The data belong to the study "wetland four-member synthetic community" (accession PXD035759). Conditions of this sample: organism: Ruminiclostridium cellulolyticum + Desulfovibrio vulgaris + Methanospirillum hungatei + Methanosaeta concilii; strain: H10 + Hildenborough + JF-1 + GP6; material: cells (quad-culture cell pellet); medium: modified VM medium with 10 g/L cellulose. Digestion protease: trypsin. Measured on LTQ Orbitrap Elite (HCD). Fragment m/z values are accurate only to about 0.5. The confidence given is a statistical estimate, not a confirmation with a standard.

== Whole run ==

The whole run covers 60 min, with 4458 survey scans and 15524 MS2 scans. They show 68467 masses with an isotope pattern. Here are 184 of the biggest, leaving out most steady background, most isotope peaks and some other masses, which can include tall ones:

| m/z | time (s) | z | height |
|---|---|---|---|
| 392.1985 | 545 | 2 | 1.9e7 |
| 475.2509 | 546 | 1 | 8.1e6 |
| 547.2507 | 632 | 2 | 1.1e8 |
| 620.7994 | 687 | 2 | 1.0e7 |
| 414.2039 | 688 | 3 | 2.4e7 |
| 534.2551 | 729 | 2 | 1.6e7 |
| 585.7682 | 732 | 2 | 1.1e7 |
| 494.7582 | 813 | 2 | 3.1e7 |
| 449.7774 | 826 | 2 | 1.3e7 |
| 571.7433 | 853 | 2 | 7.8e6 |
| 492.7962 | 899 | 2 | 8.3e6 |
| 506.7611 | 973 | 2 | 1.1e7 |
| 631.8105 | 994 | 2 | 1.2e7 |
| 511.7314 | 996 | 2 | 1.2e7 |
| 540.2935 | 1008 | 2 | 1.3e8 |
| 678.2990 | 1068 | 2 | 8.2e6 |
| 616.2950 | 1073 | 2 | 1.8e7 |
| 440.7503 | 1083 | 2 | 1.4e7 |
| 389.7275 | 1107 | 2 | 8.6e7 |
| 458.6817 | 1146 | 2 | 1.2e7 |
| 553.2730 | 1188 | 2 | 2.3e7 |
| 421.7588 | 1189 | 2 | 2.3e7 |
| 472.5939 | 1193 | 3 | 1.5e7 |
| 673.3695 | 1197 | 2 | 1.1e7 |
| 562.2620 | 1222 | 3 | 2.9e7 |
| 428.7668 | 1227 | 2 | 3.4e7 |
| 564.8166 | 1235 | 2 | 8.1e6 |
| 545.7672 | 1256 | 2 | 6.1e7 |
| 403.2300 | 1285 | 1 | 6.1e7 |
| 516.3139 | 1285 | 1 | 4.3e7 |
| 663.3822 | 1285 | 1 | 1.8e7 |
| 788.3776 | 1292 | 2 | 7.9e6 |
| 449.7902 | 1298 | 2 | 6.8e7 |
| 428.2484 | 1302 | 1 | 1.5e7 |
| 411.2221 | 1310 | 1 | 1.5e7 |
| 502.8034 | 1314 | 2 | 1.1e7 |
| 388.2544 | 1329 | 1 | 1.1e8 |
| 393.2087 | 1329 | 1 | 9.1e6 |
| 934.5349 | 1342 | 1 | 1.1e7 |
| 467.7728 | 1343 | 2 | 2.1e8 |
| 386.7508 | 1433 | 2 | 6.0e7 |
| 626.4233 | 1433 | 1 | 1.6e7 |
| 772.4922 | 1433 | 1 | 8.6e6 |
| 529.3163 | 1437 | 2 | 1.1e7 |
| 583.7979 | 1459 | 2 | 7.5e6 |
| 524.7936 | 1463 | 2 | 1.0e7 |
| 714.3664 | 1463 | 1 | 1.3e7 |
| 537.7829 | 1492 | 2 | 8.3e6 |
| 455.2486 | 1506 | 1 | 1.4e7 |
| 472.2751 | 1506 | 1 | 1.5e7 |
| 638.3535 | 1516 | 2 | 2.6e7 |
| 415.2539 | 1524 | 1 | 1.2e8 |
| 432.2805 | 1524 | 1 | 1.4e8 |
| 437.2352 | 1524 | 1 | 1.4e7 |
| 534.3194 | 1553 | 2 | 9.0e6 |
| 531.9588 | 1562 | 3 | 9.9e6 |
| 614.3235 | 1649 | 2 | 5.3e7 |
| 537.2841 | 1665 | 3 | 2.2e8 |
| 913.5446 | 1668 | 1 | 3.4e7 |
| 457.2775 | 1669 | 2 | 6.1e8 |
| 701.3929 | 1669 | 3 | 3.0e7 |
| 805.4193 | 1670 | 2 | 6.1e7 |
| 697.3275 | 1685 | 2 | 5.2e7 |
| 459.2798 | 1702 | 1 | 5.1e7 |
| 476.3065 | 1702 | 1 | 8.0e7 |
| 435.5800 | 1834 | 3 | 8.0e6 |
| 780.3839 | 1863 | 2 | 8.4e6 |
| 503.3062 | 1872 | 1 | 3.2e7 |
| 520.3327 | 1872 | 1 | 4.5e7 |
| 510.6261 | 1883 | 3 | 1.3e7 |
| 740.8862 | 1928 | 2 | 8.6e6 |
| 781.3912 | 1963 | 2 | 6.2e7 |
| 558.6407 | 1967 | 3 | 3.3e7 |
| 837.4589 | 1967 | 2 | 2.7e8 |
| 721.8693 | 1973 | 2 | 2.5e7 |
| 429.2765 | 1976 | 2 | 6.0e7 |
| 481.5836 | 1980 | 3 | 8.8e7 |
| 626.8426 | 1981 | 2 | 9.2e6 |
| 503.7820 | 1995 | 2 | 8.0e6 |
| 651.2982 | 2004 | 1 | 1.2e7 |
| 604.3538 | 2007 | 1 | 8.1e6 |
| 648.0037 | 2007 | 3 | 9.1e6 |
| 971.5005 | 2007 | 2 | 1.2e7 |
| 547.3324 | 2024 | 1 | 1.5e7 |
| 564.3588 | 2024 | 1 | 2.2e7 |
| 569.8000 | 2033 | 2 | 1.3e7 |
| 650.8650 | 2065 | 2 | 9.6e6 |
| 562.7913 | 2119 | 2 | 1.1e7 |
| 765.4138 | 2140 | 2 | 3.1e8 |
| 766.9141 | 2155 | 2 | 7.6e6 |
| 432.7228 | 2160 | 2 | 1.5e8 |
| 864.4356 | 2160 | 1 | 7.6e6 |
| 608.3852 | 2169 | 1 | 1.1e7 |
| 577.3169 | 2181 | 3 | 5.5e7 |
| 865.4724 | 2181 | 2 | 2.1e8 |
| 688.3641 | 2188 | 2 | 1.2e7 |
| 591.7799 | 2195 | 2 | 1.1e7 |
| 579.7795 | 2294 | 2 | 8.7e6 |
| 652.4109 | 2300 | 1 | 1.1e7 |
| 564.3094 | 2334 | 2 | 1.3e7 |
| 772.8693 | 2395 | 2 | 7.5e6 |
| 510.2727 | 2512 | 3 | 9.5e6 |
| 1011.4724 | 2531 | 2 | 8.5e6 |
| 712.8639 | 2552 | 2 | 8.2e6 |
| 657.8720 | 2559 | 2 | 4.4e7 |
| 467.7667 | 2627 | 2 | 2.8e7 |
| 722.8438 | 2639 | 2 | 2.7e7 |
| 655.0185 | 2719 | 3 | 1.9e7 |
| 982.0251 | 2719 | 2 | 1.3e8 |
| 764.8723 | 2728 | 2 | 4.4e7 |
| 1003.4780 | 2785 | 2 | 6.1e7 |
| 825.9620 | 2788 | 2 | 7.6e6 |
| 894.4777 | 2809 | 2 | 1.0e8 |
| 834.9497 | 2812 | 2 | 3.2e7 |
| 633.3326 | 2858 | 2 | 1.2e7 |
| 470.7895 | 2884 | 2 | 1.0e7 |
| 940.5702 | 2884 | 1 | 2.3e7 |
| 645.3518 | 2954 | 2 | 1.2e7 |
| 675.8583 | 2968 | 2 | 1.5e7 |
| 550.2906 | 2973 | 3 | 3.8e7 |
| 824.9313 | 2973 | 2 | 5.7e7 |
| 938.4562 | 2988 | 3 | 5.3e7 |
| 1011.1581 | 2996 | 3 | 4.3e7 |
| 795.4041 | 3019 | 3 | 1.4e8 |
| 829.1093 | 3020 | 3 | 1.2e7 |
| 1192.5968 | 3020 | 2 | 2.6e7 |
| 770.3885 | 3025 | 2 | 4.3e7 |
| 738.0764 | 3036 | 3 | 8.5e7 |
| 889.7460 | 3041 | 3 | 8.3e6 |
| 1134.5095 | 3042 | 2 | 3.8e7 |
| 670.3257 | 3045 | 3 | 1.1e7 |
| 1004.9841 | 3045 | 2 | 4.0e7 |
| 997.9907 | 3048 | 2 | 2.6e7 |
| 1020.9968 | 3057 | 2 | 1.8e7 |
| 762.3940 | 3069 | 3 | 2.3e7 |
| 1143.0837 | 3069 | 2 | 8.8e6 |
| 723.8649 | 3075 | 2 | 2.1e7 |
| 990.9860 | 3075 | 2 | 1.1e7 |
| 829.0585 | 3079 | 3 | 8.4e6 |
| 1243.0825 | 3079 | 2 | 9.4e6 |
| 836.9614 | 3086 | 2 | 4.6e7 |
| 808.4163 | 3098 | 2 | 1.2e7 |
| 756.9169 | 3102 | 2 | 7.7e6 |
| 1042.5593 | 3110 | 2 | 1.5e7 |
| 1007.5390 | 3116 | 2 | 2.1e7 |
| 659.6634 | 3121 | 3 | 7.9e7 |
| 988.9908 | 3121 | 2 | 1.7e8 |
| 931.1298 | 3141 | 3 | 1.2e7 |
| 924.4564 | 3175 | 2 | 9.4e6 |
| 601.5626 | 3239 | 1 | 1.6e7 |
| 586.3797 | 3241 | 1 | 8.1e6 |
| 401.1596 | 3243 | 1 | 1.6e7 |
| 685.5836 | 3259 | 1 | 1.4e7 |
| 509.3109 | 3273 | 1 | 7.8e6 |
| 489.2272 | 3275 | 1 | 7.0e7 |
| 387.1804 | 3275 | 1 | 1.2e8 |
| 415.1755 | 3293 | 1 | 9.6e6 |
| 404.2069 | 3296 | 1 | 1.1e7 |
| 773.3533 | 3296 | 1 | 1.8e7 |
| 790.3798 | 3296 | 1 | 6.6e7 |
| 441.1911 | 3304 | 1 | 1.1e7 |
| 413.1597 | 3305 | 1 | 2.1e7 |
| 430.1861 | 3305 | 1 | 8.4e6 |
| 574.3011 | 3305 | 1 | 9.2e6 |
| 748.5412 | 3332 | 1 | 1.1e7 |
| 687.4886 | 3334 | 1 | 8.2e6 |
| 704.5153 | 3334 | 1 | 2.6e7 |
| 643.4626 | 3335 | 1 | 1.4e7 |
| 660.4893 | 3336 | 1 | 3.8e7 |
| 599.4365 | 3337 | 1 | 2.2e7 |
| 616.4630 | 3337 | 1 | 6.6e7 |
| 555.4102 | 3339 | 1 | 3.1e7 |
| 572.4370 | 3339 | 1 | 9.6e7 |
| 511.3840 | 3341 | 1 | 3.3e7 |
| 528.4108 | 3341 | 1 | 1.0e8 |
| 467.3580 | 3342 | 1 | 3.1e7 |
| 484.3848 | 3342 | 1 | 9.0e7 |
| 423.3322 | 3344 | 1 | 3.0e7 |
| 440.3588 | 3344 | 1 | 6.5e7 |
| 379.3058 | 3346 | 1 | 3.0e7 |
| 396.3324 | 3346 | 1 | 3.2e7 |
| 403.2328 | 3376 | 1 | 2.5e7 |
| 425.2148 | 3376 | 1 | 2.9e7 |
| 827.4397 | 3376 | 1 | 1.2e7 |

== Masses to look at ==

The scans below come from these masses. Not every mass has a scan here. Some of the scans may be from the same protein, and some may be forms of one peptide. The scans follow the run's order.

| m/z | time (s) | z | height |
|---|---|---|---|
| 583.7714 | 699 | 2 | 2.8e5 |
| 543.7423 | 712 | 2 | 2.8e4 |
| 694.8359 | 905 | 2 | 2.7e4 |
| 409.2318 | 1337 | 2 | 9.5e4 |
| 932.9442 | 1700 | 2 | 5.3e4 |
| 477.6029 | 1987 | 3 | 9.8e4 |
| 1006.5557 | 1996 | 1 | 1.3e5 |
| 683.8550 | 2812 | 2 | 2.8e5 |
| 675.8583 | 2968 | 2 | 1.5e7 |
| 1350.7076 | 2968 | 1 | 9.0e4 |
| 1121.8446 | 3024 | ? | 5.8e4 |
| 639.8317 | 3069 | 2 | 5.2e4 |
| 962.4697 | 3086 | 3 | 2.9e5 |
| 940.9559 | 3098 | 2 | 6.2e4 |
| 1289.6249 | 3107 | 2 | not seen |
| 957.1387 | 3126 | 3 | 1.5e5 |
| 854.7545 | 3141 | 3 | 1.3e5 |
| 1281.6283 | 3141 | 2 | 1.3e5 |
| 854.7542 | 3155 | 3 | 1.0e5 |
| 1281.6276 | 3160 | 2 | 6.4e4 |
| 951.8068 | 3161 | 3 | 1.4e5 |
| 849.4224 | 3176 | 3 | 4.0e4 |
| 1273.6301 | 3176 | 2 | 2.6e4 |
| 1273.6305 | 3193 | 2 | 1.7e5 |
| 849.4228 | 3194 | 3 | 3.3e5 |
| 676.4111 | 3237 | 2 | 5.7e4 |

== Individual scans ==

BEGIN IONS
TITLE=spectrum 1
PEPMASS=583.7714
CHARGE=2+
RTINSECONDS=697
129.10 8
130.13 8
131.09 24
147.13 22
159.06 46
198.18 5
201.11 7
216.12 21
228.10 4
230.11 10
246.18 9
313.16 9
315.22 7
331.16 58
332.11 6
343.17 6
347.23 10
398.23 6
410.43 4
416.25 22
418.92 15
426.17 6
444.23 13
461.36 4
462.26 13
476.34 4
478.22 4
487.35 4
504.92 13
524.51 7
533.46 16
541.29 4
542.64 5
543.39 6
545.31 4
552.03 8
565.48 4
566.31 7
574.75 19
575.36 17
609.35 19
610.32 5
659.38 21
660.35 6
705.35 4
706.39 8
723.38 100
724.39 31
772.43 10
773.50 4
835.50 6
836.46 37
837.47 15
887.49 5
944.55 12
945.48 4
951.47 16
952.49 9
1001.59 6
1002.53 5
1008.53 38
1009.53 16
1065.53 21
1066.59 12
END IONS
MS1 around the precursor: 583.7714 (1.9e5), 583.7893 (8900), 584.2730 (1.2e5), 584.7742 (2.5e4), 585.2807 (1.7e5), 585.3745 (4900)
Possible peptides:
1. TGGDINM(+15.99)DTVK, probability 99%
Fragment annotation:
  129.10 y1-H2O
  130.13 y1-NH3
  131.09 a2
  147.13 y1
  159.06 b2
  198.18 b3-H2O
  216.12 b3
  246.18 y2
  313.16 b4-H2O
  331.16 b4
  347.23 y3
  416.25 a5
  418.92 y7++
  426.17 b5-H2O
  444.23 b5
  462.26 y4
  476.34 y8++
  504.92 y9++
  533.46 y10++
  541.29 b6-NH3
  574.75 precursor-H2O++
  609.35 y5
  610.32 y5 M+1
  706.39 y6-NH3
  723.38 y6
  724.39 y6 M+1
  836.46 y7
  837.47 y7 M+1
  951.47 y8
  952.49 y8 M+1
  1008.53 y9
  1009.53 y9 M+1
  1065.53 y10
  1066.59 y10 M+1

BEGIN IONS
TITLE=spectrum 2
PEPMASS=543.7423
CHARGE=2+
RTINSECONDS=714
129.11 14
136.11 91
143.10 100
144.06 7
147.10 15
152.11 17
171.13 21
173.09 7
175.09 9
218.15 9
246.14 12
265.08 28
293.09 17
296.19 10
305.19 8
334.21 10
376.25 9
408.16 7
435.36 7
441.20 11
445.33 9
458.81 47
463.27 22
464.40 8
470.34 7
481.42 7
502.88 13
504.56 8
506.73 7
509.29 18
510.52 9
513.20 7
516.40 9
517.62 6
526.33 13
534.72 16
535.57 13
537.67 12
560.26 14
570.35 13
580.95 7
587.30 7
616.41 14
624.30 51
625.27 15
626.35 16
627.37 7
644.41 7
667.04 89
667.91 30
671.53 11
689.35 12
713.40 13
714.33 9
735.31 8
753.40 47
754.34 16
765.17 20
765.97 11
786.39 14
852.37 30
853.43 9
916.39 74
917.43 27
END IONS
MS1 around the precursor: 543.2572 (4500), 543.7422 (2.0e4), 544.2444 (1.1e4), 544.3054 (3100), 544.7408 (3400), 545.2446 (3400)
Possible peptides:
1. GIYEDGM(+15.99)ASK, probability 99%
Fragment annotation:
  129.11 y1-H2O
  136.11 immonium Y
  143.10 a2
  147.10 y1
  171.13 b2
  305.19 y3
  334.21 b3
  445.33 b4-H2O
  458.81 y8++
  463.27 b4
  464.40 b4 M+1
  509.29 y5
  534.72 precursor-H2O++
  560.26 b5-H2O
  624.30 y6
  625.27 y6 M+1
  735.31 y7-H2O
  753.40 y7
  754.34 y7 M+1
  916.39 y8
  917.43 y8 M+1

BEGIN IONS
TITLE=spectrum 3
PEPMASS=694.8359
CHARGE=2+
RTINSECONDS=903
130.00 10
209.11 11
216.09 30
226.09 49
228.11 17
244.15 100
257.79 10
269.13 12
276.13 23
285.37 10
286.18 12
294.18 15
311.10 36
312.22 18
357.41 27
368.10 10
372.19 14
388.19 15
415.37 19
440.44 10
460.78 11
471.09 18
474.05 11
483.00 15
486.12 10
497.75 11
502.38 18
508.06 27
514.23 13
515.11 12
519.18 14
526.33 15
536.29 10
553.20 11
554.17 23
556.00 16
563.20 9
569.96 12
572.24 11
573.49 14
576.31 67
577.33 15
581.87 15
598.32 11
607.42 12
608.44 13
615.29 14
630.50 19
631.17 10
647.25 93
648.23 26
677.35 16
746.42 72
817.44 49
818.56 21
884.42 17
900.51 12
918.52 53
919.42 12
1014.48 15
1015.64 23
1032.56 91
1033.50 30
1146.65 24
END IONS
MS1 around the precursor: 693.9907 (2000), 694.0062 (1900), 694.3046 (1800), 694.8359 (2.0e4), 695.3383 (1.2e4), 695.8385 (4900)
Possible peptides:
1. ENINTAVAGNEEK, probability 99%
Fragment annotation:
  216.09 a2
  226.09 b2-H2O
  244.15 b2
  276.13 y2
  388.19 y3-NH3
  519.18 y4
  572.24 b5
  573.49 y11++
  576.31 y5
  577.33 y5 M+1
  630.50 y12++
  647.25 y6
  648.23 y6 M+1
  746.42 y7
  817.44 y8
  818.56 y8 M+1
  900.51 y9-H2O
  918.52 y9
  919.42 y9 M+1
  1032.56 y10
  1033.50 y10 M+1

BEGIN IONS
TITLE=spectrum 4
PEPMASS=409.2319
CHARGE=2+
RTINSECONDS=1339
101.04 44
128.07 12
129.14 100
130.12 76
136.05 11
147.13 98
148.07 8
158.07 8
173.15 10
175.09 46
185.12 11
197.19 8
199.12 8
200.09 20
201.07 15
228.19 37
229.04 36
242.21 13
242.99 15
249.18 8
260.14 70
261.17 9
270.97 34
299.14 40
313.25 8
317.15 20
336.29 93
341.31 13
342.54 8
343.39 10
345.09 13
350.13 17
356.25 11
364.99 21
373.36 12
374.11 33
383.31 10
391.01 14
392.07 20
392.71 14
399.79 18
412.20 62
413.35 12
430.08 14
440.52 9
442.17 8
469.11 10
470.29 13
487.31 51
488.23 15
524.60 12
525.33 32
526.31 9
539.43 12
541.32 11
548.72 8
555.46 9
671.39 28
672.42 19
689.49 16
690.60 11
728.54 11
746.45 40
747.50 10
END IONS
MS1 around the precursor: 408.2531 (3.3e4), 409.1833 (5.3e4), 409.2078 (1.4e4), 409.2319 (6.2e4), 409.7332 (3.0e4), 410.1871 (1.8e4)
Possible peptides: unidentified

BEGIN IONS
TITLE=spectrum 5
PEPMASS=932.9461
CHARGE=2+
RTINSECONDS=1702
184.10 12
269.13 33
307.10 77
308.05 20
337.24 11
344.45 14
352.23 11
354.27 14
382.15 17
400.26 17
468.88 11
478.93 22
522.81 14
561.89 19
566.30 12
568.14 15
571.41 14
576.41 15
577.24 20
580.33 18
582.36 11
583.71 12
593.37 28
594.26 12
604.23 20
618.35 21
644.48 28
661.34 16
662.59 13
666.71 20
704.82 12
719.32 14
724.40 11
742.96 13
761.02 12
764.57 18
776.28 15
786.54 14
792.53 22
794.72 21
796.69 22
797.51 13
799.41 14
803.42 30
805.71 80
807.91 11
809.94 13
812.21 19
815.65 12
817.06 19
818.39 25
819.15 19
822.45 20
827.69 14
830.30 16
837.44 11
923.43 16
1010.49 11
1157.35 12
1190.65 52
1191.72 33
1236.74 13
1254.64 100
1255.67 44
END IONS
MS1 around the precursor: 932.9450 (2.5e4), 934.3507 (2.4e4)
Possible peptides:
1. GATPNGLPFSTM(+15.99)AGQTGGGK, probability 90%
Fragment annotation:
  593.37 b7-H2O
  604.23 y7
  822.45 y9
  837.44 b9-H2O
  923.43 y10
  1010.49 y11
  1190.65 b12
  1191.72 b12 M+1
  1254.64 y13
  1255.67 y13 M+1

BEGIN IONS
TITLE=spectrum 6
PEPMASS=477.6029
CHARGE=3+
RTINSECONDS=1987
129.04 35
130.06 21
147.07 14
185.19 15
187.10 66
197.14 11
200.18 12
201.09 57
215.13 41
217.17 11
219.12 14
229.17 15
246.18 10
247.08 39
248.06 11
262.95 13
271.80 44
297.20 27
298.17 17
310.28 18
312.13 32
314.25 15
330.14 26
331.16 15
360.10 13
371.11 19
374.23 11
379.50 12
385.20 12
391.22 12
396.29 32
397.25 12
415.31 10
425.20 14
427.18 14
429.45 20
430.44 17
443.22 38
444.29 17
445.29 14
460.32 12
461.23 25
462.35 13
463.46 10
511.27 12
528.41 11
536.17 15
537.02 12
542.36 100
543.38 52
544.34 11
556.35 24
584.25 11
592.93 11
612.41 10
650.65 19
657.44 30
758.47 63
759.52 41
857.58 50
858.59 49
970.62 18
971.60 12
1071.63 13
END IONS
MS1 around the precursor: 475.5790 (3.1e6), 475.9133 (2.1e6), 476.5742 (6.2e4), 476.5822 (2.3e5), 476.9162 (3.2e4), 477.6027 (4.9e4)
Possible peptides:
1. MDITIVTDPAKVK, probability 99%
Fragment annotation:
  129.04 y1-H2O
  147.07 y1
  219.12 a2
  229.17 y2-NH3 or b2-H2O
  246.18 y2
  247.08 b2
  271.80 y5++
  360.10 b3
  374.23 y3
  429.45 y8++
  443.22 b4-H2O
  461.23 b4
  542.36 y5
  556.35 b5-H2O
  592.93 y11++
  650.65 y12++
  657.44 y6
  758.47 y7
  857.58 y8
  970.62 y9
  971.60 y9 M+1
  1071.63 y10

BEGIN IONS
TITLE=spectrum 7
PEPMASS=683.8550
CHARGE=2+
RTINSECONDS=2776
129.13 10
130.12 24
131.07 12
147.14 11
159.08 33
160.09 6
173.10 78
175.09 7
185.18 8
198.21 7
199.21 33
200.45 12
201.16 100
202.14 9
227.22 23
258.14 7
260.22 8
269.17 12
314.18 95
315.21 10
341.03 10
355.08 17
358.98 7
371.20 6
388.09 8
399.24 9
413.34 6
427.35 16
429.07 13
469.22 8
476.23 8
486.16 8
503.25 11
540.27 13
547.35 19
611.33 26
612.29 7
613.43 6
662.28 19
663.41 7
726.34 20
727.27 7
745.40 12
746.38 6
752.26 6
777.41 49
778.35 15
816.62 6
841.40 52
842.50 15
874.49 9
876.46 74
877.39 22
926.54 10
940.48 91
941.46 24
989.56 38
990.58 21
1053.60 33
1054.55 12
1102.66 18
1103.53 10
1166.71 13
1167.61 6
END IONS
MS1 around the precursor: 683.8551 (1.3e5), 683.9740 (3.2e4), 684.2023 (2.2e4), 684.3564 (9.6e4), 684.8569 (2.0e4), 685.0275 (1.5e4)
Possible peptides:
1. SILIVDDAAFM(+15.99)R, probability 99%
Fragment annotation:
  173.10 a2
  175.09 y1
  201.16 b2
  314.18 b3
  399.24 a4
  427.35 b4
  469.22 y3
  540.27 y4
  611.33 y5
  612.29 y5 M+1
  726.34 y6
  727.27 y6 M+1
  841.40 y7
  842.50 y7 M+1
  940.48 y8
  941.46 y8 M+1
  1053.60 y9
  1054.55 y9 M+1
  1166.71 y10
  1167.61 y10 M+1

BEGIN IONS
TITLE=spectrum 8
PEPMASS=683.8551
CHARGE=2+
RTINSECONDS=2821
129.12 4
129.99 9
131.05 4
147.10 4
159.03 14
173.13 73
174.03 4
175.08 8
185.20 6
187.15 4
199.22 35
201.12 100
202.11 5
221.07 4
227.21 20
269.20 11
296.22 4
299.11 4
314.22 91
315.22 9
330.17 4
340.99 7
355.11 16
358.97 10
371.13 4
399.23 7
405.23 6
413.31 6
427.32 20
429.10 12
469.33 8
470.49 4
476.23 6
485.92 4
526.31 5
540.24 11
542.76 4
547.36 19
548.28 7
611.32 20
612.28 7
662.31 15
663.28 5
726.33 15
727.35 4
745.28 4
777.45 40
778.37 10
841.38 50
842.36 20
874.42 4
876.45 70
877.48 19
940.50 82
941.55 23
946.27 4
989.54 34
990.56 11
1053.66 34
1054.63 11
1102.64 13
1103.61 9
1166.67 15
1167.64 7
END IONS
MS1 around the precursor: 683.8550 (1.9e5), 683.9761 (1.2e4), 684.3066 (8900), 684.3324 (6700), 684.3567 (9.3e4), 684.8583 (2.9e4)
Same precursor as scan 7. Shared peaks include that scan's y3, y4, y5, y6, y7, y8, y9 and y10.
Possible peptides:
1. SILIVDDAAFM(+15.99)R, probability 99%
Fragment annotation:
  173.13 a2
  175.08 y1
  201.12 b2
  296.22 b3-H2O
  314.22 b3
  399.23 a4
  427.32 b4
  469.33 y3
  526.31 b5
  540.24 y4
  611.32 y5
  612.28 y5 M+1
  726.33 y6
  727.35 y6 M+1
  841.38 y7
  842.36 y7 M+1
  940.50 y8
  941.55 y8 M+1
  1053.66 y9
  1054.63 y9 M+1
  1166.67 y10
  1167.64 y10 M+1

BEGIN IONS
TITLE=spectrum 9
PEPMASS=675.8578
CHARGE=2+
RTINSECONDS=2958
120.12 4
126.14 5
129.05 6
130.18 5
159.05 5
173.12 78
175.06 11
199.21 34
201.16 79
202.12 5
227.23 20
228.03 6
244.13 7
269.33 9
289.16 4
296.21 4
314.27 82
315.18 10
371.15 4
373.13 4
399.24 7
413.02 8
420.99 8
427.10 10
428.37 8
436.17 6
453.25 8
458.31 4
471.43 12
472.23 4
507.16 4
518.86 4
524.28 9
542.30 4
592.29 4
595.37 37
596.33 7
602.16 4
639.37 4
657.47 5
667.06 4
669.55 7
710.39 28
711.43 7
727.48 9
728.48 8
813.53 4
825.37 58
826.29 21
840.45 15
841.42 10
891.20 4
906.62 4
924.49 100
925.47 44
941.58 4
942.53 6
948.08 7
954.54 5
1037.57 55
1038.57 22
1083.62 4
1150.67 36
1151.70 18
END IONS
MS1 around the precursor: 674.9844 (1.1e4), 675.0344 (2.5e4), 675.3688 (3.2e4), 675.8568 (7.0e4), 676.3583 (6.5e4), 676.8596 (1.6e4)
Against scan 7, this peptide measures about 15.99 Da lighter. Recurring here: scan 7's b2, b3 and y1. Shifted by that mass: that scan's y3 to 453.25, y4 to 524.28, y5 to 595.37, y6 to 710.39, y7 to 825.37.
Possible peptides:
1. SILIVDDAAFMR, probability 99%
Fragment annotation:
  120.12 immonium F
  173.12 a2
  175.06 y1
  201.16 b2
  289.16 y2-NH3
  296.21 b3-H2O
  314.27 b3
  436.17 y3-NH3
  453.25 y3
  524.28 y4
  595.37 y5
  596.33 y5 M+1
  667.06 precursor-H2O++
  710.39 y6
  711.43 y6 M+1
  825.37 y7
  826.29 y7 M+1
  924.49 y8
  925.47 y8 M+1
  1037.57 y9
  1038.57 y9 M+1
  1150.67 y10
  1151.70 y10 M+1

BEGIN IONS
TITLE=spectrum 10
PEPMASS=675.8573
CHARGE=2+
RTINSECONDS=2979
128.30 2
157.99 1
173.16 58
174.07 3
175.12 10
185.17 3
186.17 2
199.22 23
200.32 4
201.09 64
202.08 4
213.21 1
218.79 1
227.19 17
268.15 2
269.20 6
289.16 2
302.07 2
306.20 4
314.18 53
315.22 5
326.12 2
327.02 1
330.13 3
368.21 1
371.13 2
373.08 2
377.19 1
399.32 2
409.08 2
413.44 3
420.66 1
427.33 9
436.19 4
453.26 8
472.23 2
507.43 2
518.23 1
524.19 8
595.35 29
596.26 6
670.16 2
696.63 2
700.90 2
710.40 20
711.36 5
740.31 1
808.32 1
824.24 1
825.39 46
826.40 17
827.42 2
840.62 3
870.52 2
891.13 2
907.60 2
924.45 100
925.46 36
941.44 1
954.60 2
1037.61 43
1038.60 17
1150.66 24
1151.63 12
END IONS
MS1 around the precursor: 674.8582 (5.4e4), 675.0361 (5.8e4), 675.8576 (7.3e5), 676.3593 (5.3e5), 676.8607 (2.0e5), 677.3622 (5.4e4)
Same precursor as scan 9 and at about the same time. Shared peaks include scan 9's y3, y4, y5, y6, y7, y8, y9 and y10.
Possible peptides:
1. SILIVDDAAFMR, probability 99%
Fragment annotation:
  173.16 a2
  175.12 y1
  201.09 b2
  289.16 y2-NH3
  306.20 y2
  314.18 b3
  399.32 a4
  413.44 y7++
  427.33 b4
  436.19 y3-NH3
  453.26 y3
  524.19 y4
  595.35 y5
  596.26 y5 M+1
  710.40 y6
  711.36 y6 M+1
  825.39 y7
  826.40 y7 M+1
  924.45 y8
  925.46 y8 M+1
  1037.61 y9
  1038.60 y9 M+1
  1150.66 y10
  1151.63 y10 M+1

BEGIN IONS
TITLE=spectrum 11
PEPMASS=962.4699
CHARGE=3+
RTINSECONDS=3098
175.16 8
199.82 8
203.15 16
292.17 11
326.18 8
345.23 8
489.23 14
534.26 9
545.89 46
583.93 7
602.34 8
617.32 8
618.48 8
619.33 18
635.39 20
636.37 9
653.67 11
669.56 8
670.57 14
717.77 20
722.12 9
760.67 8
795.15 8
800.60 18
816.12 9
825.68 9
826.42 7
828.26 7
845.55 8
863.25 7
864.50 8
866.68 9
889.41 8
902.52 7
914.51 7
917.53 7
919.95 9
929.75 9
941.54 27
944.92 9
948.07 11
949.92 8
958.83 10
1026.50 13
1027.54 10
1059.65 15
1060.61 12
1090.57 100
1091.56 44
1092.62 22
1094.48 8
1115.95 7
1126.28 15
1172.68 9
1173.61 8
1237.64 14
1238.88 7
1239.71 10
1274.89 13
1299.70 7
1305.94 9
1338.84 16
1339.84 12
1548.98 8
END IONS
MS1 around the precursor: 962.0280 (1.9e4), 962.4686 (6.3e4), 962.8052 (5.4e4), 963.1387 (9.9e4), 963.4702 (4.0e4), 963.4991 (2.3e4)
Possible peptides:
1. YKELTPDLVIMDITM(+31.99)PEM(+15.99)DGVTAVR, probability 90%
Fragment annotation:
  175.16 y1
  292.17 b2
  345.23 y3
  534.26 b4
  545.89 y10++
  602.34 y6
  617.32 b5-H2O
  635.39 b5
  636.37 b5 M+1
  864.50 y8
  889.41 b15-H2O++
  1059.65 b9
  1060.61 b9 M+1
  1090.57 y10
  1091.56 y10 M+1
  1126.28 y20++
  1172.68 b10
  1173.61 b10 M+1

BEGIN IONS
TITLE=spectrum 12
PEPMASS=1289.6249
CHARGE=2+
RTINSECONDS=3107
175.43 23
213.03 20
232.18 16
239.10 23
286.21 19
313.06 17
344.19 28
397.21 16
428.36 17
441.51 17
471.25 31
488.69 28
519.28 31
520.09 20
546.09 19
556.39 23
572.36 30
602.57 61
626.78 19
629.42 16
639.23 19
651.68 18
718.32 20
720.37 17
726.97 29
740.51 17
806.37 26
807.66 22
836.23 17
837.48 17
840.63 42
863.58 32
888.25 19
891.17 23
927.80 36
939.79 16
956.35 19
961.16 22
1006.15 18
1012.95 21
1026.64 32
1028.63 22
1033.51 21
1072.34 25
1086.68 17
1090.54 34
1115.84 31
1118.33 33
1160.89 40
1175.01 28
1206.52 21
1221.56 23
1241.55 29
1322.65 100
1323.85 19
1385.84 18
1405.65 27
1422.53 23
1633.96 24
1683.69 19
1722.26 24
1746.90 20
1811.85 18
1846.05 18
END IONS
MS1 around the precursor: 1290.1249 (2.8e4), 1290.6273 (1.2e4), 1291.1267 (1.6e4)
Possible peptides:
1. ELTPDLVIM(+15.99)DITMPEM(+15.99)DGVTAVR, probability 90%
Fragment annotation:
  344.19 b3
  428.36 y4-H2O
  556.39 b5
  602.57 y6 or y11-H2O++
  718.32 y13++
  740.51 a7
  840.63 y15-H2O++
  863.58 b8-H2O
  1028.63 b9
  1090.54 y10
  1118.33 y20++
  1221.56 y11
  1322.65 y12

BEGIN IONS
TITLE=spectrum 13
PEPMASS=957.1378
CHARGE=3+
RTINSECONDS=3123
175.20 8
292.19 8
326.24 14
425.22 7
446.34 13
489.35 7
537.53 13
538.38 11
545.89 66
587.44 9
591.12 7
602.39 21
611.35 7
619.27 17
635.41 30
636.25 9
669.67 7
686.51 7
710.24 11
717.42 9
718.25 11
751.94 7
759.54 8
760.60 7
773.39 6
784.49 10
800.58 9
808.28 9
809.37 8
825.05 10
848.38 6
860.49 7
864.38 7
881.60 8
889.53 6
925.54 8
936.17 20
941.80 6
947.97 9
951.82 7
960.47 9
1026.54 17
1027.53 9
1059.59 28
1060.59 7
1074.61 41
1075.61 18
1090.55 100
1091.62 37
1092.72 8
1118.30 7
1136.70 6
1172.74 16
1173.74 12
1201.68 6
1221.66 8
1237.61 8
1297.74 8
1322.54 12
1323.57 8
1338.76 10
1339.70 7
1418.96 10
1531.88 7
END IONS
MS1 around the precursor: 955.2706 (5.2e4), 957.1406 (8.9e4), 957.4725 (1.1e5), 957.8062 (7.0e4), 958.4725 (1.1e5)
Relative to scan 11, this peptide measures about 16.00 Da lighter. The peaks in common include that scan's b5, b9, b10, y1, y6, y8, y10 and y10++. Shifted by that mass, divided by the ion's charge: scan 11's y20++ to 1118.30.
Possible peptides:
1. YKELTPDLVIMDITM(+15.99)PEM(+15.99)DGVTAVR, probability 60%
2. YKELTPDLVIM(+15.99)DITMPEM(+15.99)DGVTAVR, probability 30%
3. YKELTPDLVIM(+15.99)DITM(+15.99)PEMDGVTAVR, probability 5%
The fragments leave the site open.
Fragment annotation for the first candidate:
  175.20 y1
  292.19 b2
  446.34 y4
  545.89 y10++
  602.39 y6
  619.27 y11++
  635.41 b5
  636.25 b5 M+1
  710.24 b12++
  717.42 y7
  864.38 y8
  881.60 b15-H2O++
  960.47 b8
  1059.59 b9
  1090.55 y10
  1091.62 y10 M+1
  1118.30 y20++
  1172.74 b10
  1173.74 b10 M+1
  1237.61 y11
  1338.76 y12
  1339.70 y12 M+1
  1531.88 b13

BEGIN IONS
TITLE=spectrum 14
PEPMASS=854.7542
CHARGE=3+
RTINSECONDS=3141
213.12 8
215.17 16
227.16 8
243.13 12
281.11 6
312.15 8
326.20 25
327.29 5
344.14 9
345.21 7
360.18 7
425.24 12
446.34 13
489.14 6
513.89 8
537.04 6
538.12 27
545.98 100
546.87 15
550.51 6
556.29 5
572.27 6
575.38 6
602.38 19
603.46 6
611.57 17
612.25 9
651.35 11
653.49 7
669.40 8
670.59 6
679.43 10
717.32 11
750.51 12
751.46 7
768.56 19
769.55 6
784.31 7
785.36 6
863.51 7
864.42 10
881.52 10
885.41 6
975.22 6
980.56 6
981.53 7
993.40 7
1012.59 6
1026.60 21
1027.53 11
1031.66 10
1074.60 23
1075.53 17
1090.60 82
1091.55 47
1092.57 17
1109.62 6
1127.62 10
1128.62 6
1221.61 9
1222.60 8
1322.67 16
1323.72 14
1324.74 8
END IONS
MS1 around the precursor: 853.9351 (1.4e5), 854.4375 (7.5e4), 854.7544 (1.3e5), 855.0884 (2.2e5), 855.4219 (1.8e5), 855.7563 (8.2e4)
Relative to scan 12, the neutral mass is about 15.99 Da lighter. Shared peaks include scan 12's b3, b5, y10, y11 and y12. Moved by the same mass: that scan's b9 to 1012.59.
Possible peptides:
1. ELTPDLVIMDITMPEM(+15.99)DGVTAVR, probability 99%
Fragment annotation:
  215.17 a2
  243.13 b2
  326.20 b3-H2O
  344.14 b3
  446.34 y4
  545.98 y10++
  556.29 b5
  602.38 y6
  603.46 y6 M+1
  611.57 y11++
  651.35 b6-H2O
  669.40 b6
  717.32 y7
  750.51 b7-H2O
  751.46 b7-H2O M+1
  768.56 b7
  769.55 b7 M+1
  863.51 b8-H2O
  864.42 y8
  881.52 b8
  993.40 y9
  1012.59 b9
  1090.60 y10
  1091.55 y10 M+1
  1127.62 b10
  1128.62 b10 M+1
  1221.61 y11
  1222.60 y11 M+1
  1322.67 y12
  1323.72 y12 M+1

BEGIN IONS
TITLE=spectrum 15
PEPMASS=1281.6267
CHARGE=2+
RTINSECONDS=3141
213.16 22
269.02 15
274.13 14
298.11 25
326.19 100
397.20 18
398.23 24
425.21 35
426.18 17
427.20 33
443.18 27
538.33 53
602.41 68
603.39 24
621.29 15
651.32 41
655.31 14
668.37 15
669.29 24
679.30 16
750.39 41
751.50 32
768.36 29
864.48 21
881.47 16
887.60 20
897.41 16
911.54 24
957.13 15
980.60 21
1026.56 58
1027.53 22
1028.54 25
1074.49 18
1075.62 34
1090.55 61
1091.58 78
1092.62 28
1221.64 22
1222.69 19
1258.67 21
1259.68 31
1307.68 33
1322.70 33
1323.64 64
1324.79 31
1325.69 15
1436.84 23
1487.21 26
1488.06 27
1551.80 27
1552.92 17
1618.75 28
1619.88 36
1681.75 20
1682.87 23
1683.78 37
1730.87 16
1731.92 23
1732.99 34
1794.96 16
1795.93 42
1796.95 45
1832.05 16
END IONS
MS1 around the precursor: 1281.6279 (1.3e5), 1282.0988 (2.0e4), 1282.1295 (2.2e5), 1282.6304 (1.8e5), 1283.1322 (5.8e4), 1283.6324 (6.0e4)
Same neutral mass as scan 14, at another charge and at about the same time. Recurring here: that scan's b6, b7, b8, y6, y8, y10, y11 and y12.
Possible peptides:
1. ELTPDLVIMDITMPEM(+15.99)DGVTAVR, probability 85%
2. another sequence or form, probability 15%
Fragment annotation:
  274.13 y2
  326.19 b3-H2O
  538.33 b5-H2O
  602.41 y6
  603.39 y6 M+1
  651.32 b6-H2O
  669.29 b6
  750.39 b7-H2O
  768.36 b7
  864.48 y8
  881.47 b8
  1090.55 y10
  1221.64 y11
  1322.70 y12
  1323.64 b12-H2O
  1324.79 b12-H2O M+1
  1551.80 b14-H2O
  1552.92 b14-H2O M+1
  1681.75 y15
  1682.87 y15 M+1
  1794.96 y16

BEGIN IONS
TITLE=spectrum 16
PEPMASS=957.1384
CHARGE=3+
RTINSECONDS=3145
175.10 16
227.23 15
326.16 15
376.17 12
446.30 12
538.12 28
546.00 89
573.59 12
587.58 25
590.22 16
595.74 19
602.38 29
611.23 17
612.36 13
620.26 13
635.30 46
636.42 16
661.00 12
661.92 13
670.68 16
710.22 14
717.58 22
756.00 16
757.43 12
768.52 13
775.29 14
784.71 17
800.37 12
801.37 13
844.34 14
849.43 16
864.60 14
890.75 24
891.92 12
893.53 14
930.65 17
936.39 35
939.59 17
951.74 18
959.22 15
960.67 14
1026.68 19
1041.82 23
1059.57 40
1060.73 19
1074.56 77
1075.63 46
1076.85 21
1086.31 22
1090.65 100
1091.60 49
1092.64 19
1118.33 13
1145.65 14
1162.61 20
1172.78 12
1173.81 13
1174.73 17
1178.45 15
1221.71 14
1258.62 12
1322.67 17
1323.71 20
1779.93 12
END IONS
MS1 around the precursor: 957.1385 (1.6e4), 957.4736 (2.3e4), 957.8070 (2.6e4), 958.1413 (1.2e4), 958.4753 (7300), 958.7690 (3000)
Relative to scan 11, this peptide measures about 15.99 Da lighter. Shared peaks include that scan's b5, b9, b10, y1, y6, y8, y10 and y10++. Shifted by that mass, divided by the ion's charge: that scan's y20++ to 1118.33.
Possible peptides:
1. YKELTPDLVIM(+15.99)DITMPEM(+15.99)DGVTAVR, probability 95%
Fragment annotation:
  175.10 y1
  446.30 y4
  546.00 y10++
  602.38 y6
  611.23 y11++
  635.30 b5
  636.42 b5 M+1
  661.92 y12++
  717.58 y7
  849.43 y15++
  864.60 y8
  890.75 b15++
  960.67 b8
  1059.57 b9
  1060.73 b9 M+1
  1090.65 y10
  1091.60 y10 M+1
  1118.33 y20++
  1172.78 b10
  1221.71 y11
  1322.67 y12
  1779.93 b15

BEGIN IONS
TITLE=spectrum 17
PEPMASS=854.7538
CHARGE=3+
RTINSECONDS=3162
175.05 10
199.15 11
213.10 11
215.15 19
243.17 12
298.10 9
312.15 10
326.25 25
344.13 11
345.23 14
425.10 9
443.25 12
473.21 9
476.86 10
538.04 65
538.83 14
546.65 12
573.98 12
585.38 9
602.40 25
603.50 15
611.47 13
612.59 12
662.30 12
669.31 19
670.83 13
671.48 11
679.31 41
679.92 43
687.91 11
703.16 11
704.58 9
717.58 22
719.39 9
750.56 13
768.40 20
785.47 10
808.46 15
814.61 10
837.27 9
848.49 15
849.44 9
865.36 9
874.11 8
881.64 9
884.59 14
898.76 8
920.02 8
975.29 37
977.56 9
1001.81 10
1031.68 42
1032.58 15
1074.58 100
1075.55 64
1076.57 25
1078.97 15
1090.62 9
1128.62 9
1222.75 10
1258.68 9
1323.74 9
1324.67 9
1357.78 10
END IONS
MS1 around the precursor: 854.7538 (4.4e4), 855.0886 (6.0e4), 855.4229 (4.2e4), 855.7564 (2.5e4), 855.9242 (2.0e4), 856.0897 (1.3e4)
The same neutral mass as scan 15, in a different charge state and at about the same time. A modification may sit on another residue here, which would move the fragments between the two sites. Recurring here: that scan's b6, b7, b8 and y6.
Possible peptides:
1. ELTPDLVIMDITM(+15.99)PEMDGVTAVR, probability 80%
2. ELTPDLVIM(+15.99)DITMPEMDGVTAVR, probability 15%
The fragments leave the site open.
Fragment annotation for the first candidate:
  175.05 y1
  215.15 a2
  243.17 b2
  344.13 b3
  345.23 y3
  538.04 y10++
  585.38 y6-NH3
  602.40 y6
  611.47 y11++
  662.30 y12++ or b12-H2O++
  669.31 b6
  671.48 b12++
  768.40 b7
  848.49 y8
  849.44 y8 M+1
  881.64 b8
  977.56 y9
  1074.58 y10
  1075.55 y10 M+1
  1323.74 b12-H2O
  1324.67 b12-H2O M+1

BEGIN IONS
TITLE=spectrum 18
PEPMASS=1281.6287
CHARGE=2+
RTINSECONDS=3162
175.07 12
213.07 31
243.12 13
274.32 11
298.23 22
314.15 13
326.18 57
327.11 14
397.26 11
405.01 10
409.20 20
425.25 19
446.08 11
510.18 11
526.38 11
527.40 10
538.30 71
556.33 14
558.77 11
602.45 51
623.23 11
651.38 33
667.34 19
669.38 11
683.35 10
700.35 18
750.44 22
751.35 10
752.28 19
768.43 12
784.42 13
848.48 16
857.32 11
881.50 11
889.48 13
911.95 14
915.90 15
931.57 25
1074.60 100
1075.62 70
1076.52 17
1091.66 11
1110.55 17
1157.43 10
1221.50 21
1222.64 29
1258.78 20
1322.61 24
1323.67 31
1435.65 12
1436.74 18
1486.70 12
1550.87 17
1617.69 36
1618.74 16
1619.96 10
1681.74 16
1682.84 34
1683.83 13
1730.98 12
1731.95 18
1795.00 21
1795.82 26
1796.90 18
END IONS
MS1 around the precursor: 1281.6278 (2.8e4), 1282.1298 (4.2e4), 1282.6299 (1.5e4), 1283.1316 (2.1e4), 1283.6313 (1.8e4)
Same neutral mass as scan 14, in a different charge state and at about the same time. A modification may sit on another residue here, which would move the fragments between the two sites. Recurring here: scan 14's b2, b5, b6, b7, b8, y6, y11 and y12.
Possible peptides:
1. ELTPDLVIMDITM(+15.99)PEMDGVTAVR, probability 99%
Fragment annotation:
  175.07 y1
  243.12 b2
  274.32 y2
  326.18 b3-H2O
  538.30 b5-H2O
  556.33 b5
  602.45 y6
  651.38 b6-H2O
  669.38 b6
  700.35 y7-NH3
  750.44 b7-H2O
  751.35 b7-H2O M+1
  768.43 b7
  848.48 y8
  881.50 b8
  1074.60 y10
  1075.62 y10 M+1
  1221.50 y11
  1222.64 b11-H2O
  1322.61 y12
  1323.67 b12-H2O
  1435.65 y13
  1550.87 y14
  1681.74 y15
  1795.00 y16
  1795.82 y16 M+1

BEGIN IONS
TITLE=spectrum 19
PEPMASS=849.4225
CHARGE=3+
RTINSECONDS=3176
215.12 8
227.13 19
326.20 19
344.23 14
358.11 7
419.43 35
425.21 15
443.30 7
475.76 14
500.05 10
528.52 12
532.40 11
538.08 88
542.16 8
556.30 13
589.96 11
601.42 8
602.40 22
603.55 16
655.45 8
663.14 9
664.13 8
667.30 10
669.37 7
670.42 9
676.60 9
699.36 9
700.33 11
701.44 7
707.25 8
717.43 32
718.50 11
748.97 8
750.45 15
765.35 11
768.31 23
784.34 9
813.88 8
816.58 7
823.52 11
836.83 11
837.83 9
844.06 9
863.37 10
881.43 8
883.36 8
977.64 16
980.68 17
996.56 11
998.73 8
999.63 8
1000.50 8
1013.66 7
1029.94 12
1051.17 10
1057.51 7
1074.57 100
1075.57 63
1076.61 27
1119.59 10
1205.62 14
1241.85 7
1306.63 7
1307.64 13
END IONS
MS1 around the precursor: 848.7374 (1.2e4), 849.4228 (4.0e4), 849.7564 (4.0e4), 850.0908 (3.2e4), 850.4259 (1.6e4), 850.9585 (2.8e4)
Against scan 15, this peptide measures about 15.99 Da lighter. The peaks in common include scan 15's b6 and y6. Moved by the same mass: scan 15's y10 to 1074.57, y11 to 1205.62, y12 to 1306.63.
Possible peptides:
1. ELTPDLVIMDITMPEMDGVTAVR, probability 99%
Fragment annotation:
  215.12 a2
  326.20 b3-H2O
  344.23 b3
  538.08 y10++
  556.30 b5
  602.40 y6
  669.37 b6
  699.36 y7-H2O
  717.43 y7
  718.50 y7 M+1
  750.45 b7-H2O
  768.31 b7 or y14++
  977.64 y9
  1051.17 b19++
  1057.51 y10-NH3
  1074.57 y10
  1075.57 y10 M+1
  1205.62 y11
  1306.63 y12

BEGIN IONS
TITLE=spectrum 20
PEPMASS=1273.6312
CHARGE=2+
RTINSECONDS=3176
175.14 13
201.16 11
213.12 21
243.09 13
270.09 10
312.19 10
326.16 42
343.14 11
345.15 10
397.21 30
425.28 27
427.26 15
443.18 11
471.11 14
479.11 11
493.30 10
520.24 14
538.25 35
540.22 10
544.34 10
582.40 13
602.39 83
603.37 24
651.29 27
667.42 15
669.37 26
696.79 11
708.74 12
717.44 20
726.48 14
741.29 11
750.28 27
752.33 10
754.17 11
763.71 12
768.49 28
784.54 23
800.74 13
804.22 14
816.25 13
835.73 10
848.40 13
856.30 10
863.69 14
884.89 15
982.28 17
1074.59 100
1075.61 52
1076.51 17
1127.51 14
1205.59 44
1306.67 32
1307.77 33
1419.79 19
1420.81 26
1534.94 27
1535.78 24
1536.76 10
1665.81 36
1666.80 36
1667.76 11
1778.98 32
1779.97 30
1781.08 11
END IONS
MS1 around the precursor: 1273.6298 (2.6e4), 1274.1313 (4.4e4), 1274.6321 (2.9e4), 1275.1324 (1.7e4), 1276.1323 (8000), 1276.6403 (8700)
The same neutral mass as scan 19, in a different charge state and at about the same time. Recurring here: that scan's b6, y6, y7, y10, y11 and y12.
Possible peptides:
1. ELTPDLVIMDITMPEMDGVTAVR, probability 99%
Fragment annotation:
  175.14 y1
  243.09 b2
  326.16 b3-H2O
  345.15 y3
  538.25 b5-H2O
  602.39 y6
  651.29 b6-H2O
  669.37 b6
  717.44 y7
  768.49 b7
  848.40 y8
  1074.59 y10
  1075.61 y10 M+1
  1127.51 b10
  1205.59 y11
  1306.67 y12
  1419.79 y13
  1665.81 y15
  1666.80 y15 M+1
  1778.98 y16
  1779.97 y16 M+1

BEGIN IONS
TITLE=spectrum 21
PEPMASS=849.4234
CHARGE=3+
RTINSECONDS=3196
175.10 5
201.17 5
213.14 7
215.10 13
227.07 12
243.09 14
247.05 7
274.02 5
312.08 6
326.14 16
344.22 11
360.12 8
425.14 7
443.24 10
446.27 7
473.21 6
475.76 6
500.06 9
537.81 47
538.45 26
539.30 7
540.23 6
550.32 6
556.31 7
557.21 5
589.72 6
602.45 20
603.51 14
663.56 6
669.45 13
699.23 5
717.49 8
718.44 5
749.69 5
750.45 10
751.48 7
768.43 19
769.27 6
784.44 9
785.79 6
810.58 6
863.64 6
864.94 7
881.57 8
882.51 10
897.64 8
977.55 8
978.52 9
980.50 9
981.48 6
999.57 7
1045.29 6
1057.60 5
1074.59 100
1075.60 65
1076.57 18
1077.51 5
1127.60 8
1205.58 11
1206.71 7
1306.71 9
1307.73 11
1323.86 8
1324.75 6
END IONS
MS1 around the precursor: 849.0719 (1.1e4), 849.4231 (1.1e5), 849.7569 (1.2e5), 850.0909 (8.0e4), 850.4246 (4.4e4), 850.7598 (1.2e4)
Same neutral mass as scan 20, at another charge and at about the same time. Shared peaks include scan 20's b7, b10, y1, y6, y7, y10, y11 and y12.
Possible peptides:
1. ELTPDLVIMDITMPEMDGVTAVR, probability 99%
Fragment annotation:
  175.10 y1
  215.10 a2
  243.09 b2
  326.14 b3-H2O
  344.22 b3
  446.27 y4
  537.81 y10++
  556.31 b5
  602.45 y6
  669.45 b6
  717.49 y7
  750.45 b7-H2O
  768.43 b7
  769.27 b7 M+1
  863.64 b8-H2O
  881.57 b8
  977.55 y9
  1057.60 y10-NH3
  1074.59 y10
  1075.60 y10 M+1
  1127.60 b10
  1205.58 y11
  1206.71 y11 M+1
  1306.71 y12

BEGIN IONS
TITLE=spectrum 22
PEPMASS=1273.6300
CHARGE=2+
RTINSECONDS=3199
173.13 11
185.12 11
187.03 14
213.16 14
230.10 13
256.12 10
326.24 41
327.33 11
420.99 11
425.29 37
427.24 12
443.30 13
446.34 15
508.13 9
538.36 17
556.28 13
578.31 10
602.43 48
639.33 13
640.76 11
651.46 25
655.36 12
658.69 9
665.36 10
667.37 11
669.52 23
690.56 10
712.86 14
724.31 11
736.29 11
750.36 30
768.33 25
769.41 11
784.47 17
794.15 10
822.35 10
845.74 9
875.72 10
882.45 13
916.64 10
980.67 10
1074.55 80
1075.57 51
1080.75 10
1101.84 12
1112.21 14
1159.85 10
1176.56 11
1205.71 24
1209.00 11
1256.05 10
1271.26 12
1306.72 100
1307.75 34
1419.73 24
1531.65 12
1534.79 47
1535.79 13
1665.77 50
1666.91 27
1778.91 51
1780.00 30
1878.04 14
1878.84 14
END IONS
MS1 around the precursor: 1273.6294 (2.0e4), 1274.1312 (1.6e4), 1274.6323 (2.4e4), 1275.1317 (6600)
The same neutral mass as scan 19, at another charge and at about the same time. The peaks in common include scan 19's b5, b6, y6, y10, y11 and y12.
Possible peptides:
1. ELTPDLVIMDITMPEMDGVTAVR, probability 99%
Fragment annotation:
  326.24 b3-H2O
  446.34 y4
  538.36 b5-H2O
  556.28 b5
  602.43 y6
  651.46 b6-H2O
  669.52 b6
  768.33 b7 or y14++
  1074.55 y10
  1075.57 y10 M+1
  1205.71 y11
  1306.72 y12
  1307.75 y12 M+1
  1419.73 y13
  1534.79 y14
  1535.79 y14 M+1
  1665.77 y15
  1666.91 y15 M+1
  1778.91 y16
  1780.00 y16 M+1
  1878.04 y17

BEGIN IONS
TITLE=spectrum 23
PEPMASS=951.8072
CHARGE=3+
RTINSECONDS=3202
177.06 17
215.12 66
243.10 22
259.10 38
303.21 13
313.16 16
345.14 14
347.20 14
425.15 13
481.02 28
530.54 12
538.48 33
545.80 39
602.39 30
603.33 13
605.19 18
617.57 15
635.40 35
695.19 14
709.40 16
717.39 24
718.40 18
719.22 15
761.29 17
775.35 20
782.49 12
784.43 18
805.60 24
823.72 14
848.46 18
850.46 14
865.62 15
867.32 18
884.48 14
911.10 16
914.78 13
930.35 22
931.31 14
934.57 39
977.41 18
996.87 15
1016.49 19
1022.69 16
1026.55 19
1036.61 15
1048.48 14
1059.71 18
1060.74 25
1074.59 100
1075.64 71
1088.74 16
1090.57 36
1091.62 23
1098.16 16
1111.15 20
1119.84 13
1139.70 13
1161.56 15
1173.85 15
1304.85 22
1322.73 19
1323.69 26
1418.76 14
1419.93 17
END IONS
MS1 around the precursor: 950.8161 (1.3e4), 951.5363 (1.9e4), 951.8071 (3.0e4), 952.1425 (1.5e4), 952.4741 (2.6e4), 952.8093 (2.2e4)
Relative to scan 16, the neutral mass is about 15.99 Da lighter. Recurring here: that scan's b5, b9, y6, y7 and y12. Shifted by that mass: scan 16's y8 to 848.46, y10 to 1074.59.
Possible peptides:
1. YKELTPDLVIMDITM(+15.99)PEMDGVTAVR, probability 85%
2. YKELTPDLVIM(+15.99)DITMPEMDGVTAVR, probability 10%
The fragments leave the site open.
Fragment annotation for the first candidate:
  345.14 y3
  481.02 b8++
  530.54 b9++
  602.39 y6
  603.33 y6 M+1
  635.40 b5
  717.39 y7
  848.46 y8
  977.41 y9
  1059.71 b9
  1074.59 y10
  1075.64 y10 M+1
  1322.73 y12
  1418.76 b12

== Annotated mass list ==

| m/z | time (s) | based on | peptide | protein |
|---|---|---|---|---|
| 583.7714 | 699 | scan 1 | TGGDINM(+15.99)DTVK | cdhC |
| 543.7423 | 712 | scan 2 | GIYEDGM(+15.99)ASK | Stage III sporulation protein AH (B8I3B4) |
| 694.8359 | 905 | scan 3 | ENINTAVAGNEEK | Stage III sporulation protein AH (B8I3B4) |
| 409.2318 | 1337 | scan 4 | unknown | - |
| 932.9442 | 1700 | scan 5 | GATPNGLPFSTM(+15.99)AGQTGGGK | cdhC |
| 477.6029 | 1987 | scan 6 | MDITIVTDPAKVK | cdhC |
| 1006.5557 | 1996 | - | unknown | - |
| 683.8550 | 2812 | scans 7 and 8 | SILIVDDAAFM(+15.99)R | Stage 0 sporulation protein A homolog (B8I3P0) |
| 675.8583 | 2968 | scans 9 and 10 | SILIVDDAAFMR | Stage 0 sporulation protein A homolog (B8I3P0) |
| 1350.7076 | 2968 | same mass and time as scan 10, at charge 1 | SILIVDDAAFMR | Stage 0 sporulation protein A homolog (B8I3P0) |
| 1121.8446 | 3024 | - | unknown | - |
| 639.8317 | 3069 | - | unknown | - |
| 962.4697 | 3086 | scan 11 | YKELTPDLVIMDITM(+31.99)PEM(+15.99)DGVTAVR | Stage 0 sporulation protein A homolog (B8I3P0) |
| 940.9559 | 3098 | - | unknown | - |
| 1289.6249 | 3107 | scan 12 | ELTPDLVIM(+15.99)DITMPEM(+15.99)DGVTAVR | Stage 0 sporulation protein A homolog (B8I3P0) |
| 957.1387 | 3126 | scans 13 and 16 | YKELTPDLVIM(+15.99)DITMPEM(+15.99)DGVTAVR | Stage 0 sporulation protein A homolog (B8I3P0) |
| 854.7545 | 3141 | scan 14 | ELTPDLVIMDITMPEM(+15.99)DGVTAVR | Stage 0 sporulation protein A homolog (B8I3P0) |
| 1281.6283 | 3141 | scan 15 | ELTPDLVIMDITMPEM(+15.99)DGVTAVR | Stage 0 sporulation protein A homolog (B8I3P0) |
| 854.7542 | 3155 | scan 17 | ELTPDLVIMDITM(+15.99)PEMDGVTAVR (site uncertain) | Stage 0 sporulation protein A homolog (B8I3P0) |
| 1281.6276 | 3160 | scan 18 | ELTPDLVIMDITM(+15.99)PEMDGVTAVR | Stage 0 sporulation protein A homolog (B8I3P0) |
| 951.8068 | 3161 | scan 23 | YKELTPDLVIMDITM(+15.99)PEMDGVTAVR (site uncertain) | Stage 0 sporulation protein A homolog (B8I3P0) |
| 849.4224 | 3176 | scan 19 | ELTPDLVIMDITMPEMDGVTAVR | Stage 0 sporulation protein A homolog (B8I3P0) |
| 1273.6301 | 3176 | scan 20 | ELTPDLVIMDITMPEMDGVTAVR | Stage 0 sporulation protein A homolog (B8I3P0) |
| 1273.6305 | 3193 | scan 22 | ELTPDLVIMDITMPEMDGVTAVR | Stage 0 sporulation protein A homolog (B8I3P0) |
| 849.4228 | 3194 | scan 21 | ELTPDLVIMDITMPEMDGVTAVR | Stage 0 sporulation protein A homolog (B8I3P0) |
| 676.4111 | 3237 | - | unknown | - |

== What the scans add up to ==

- Scans 1, 5 and 6: 3 peptides of Acetyl-CoA decarbonylase/synthase complex subunit beta (cdhC, F4C0K6, Methanothrix soehngenii). These scans cover residues 147-159, 304-323 and 434-444 of its 468 residues.
- Scans 2 and 3: 2 peptides of Stage III sporulation protein AH (Ccel_1909, B8I3B4). These scans cover residues 57-69 and 101-110 of its 193 residues.
- Scans 7, 8, 9, 10, 11, 12, 13, 14, 15, 16, 17, 18, 19, 20, 21, 22 and 23: 3 peptides of Stage 0 sporulation protein A homolog (Ccel_2037, B8I3P0). These scans cover residues 4-15 and 43-67 of its 120 residues.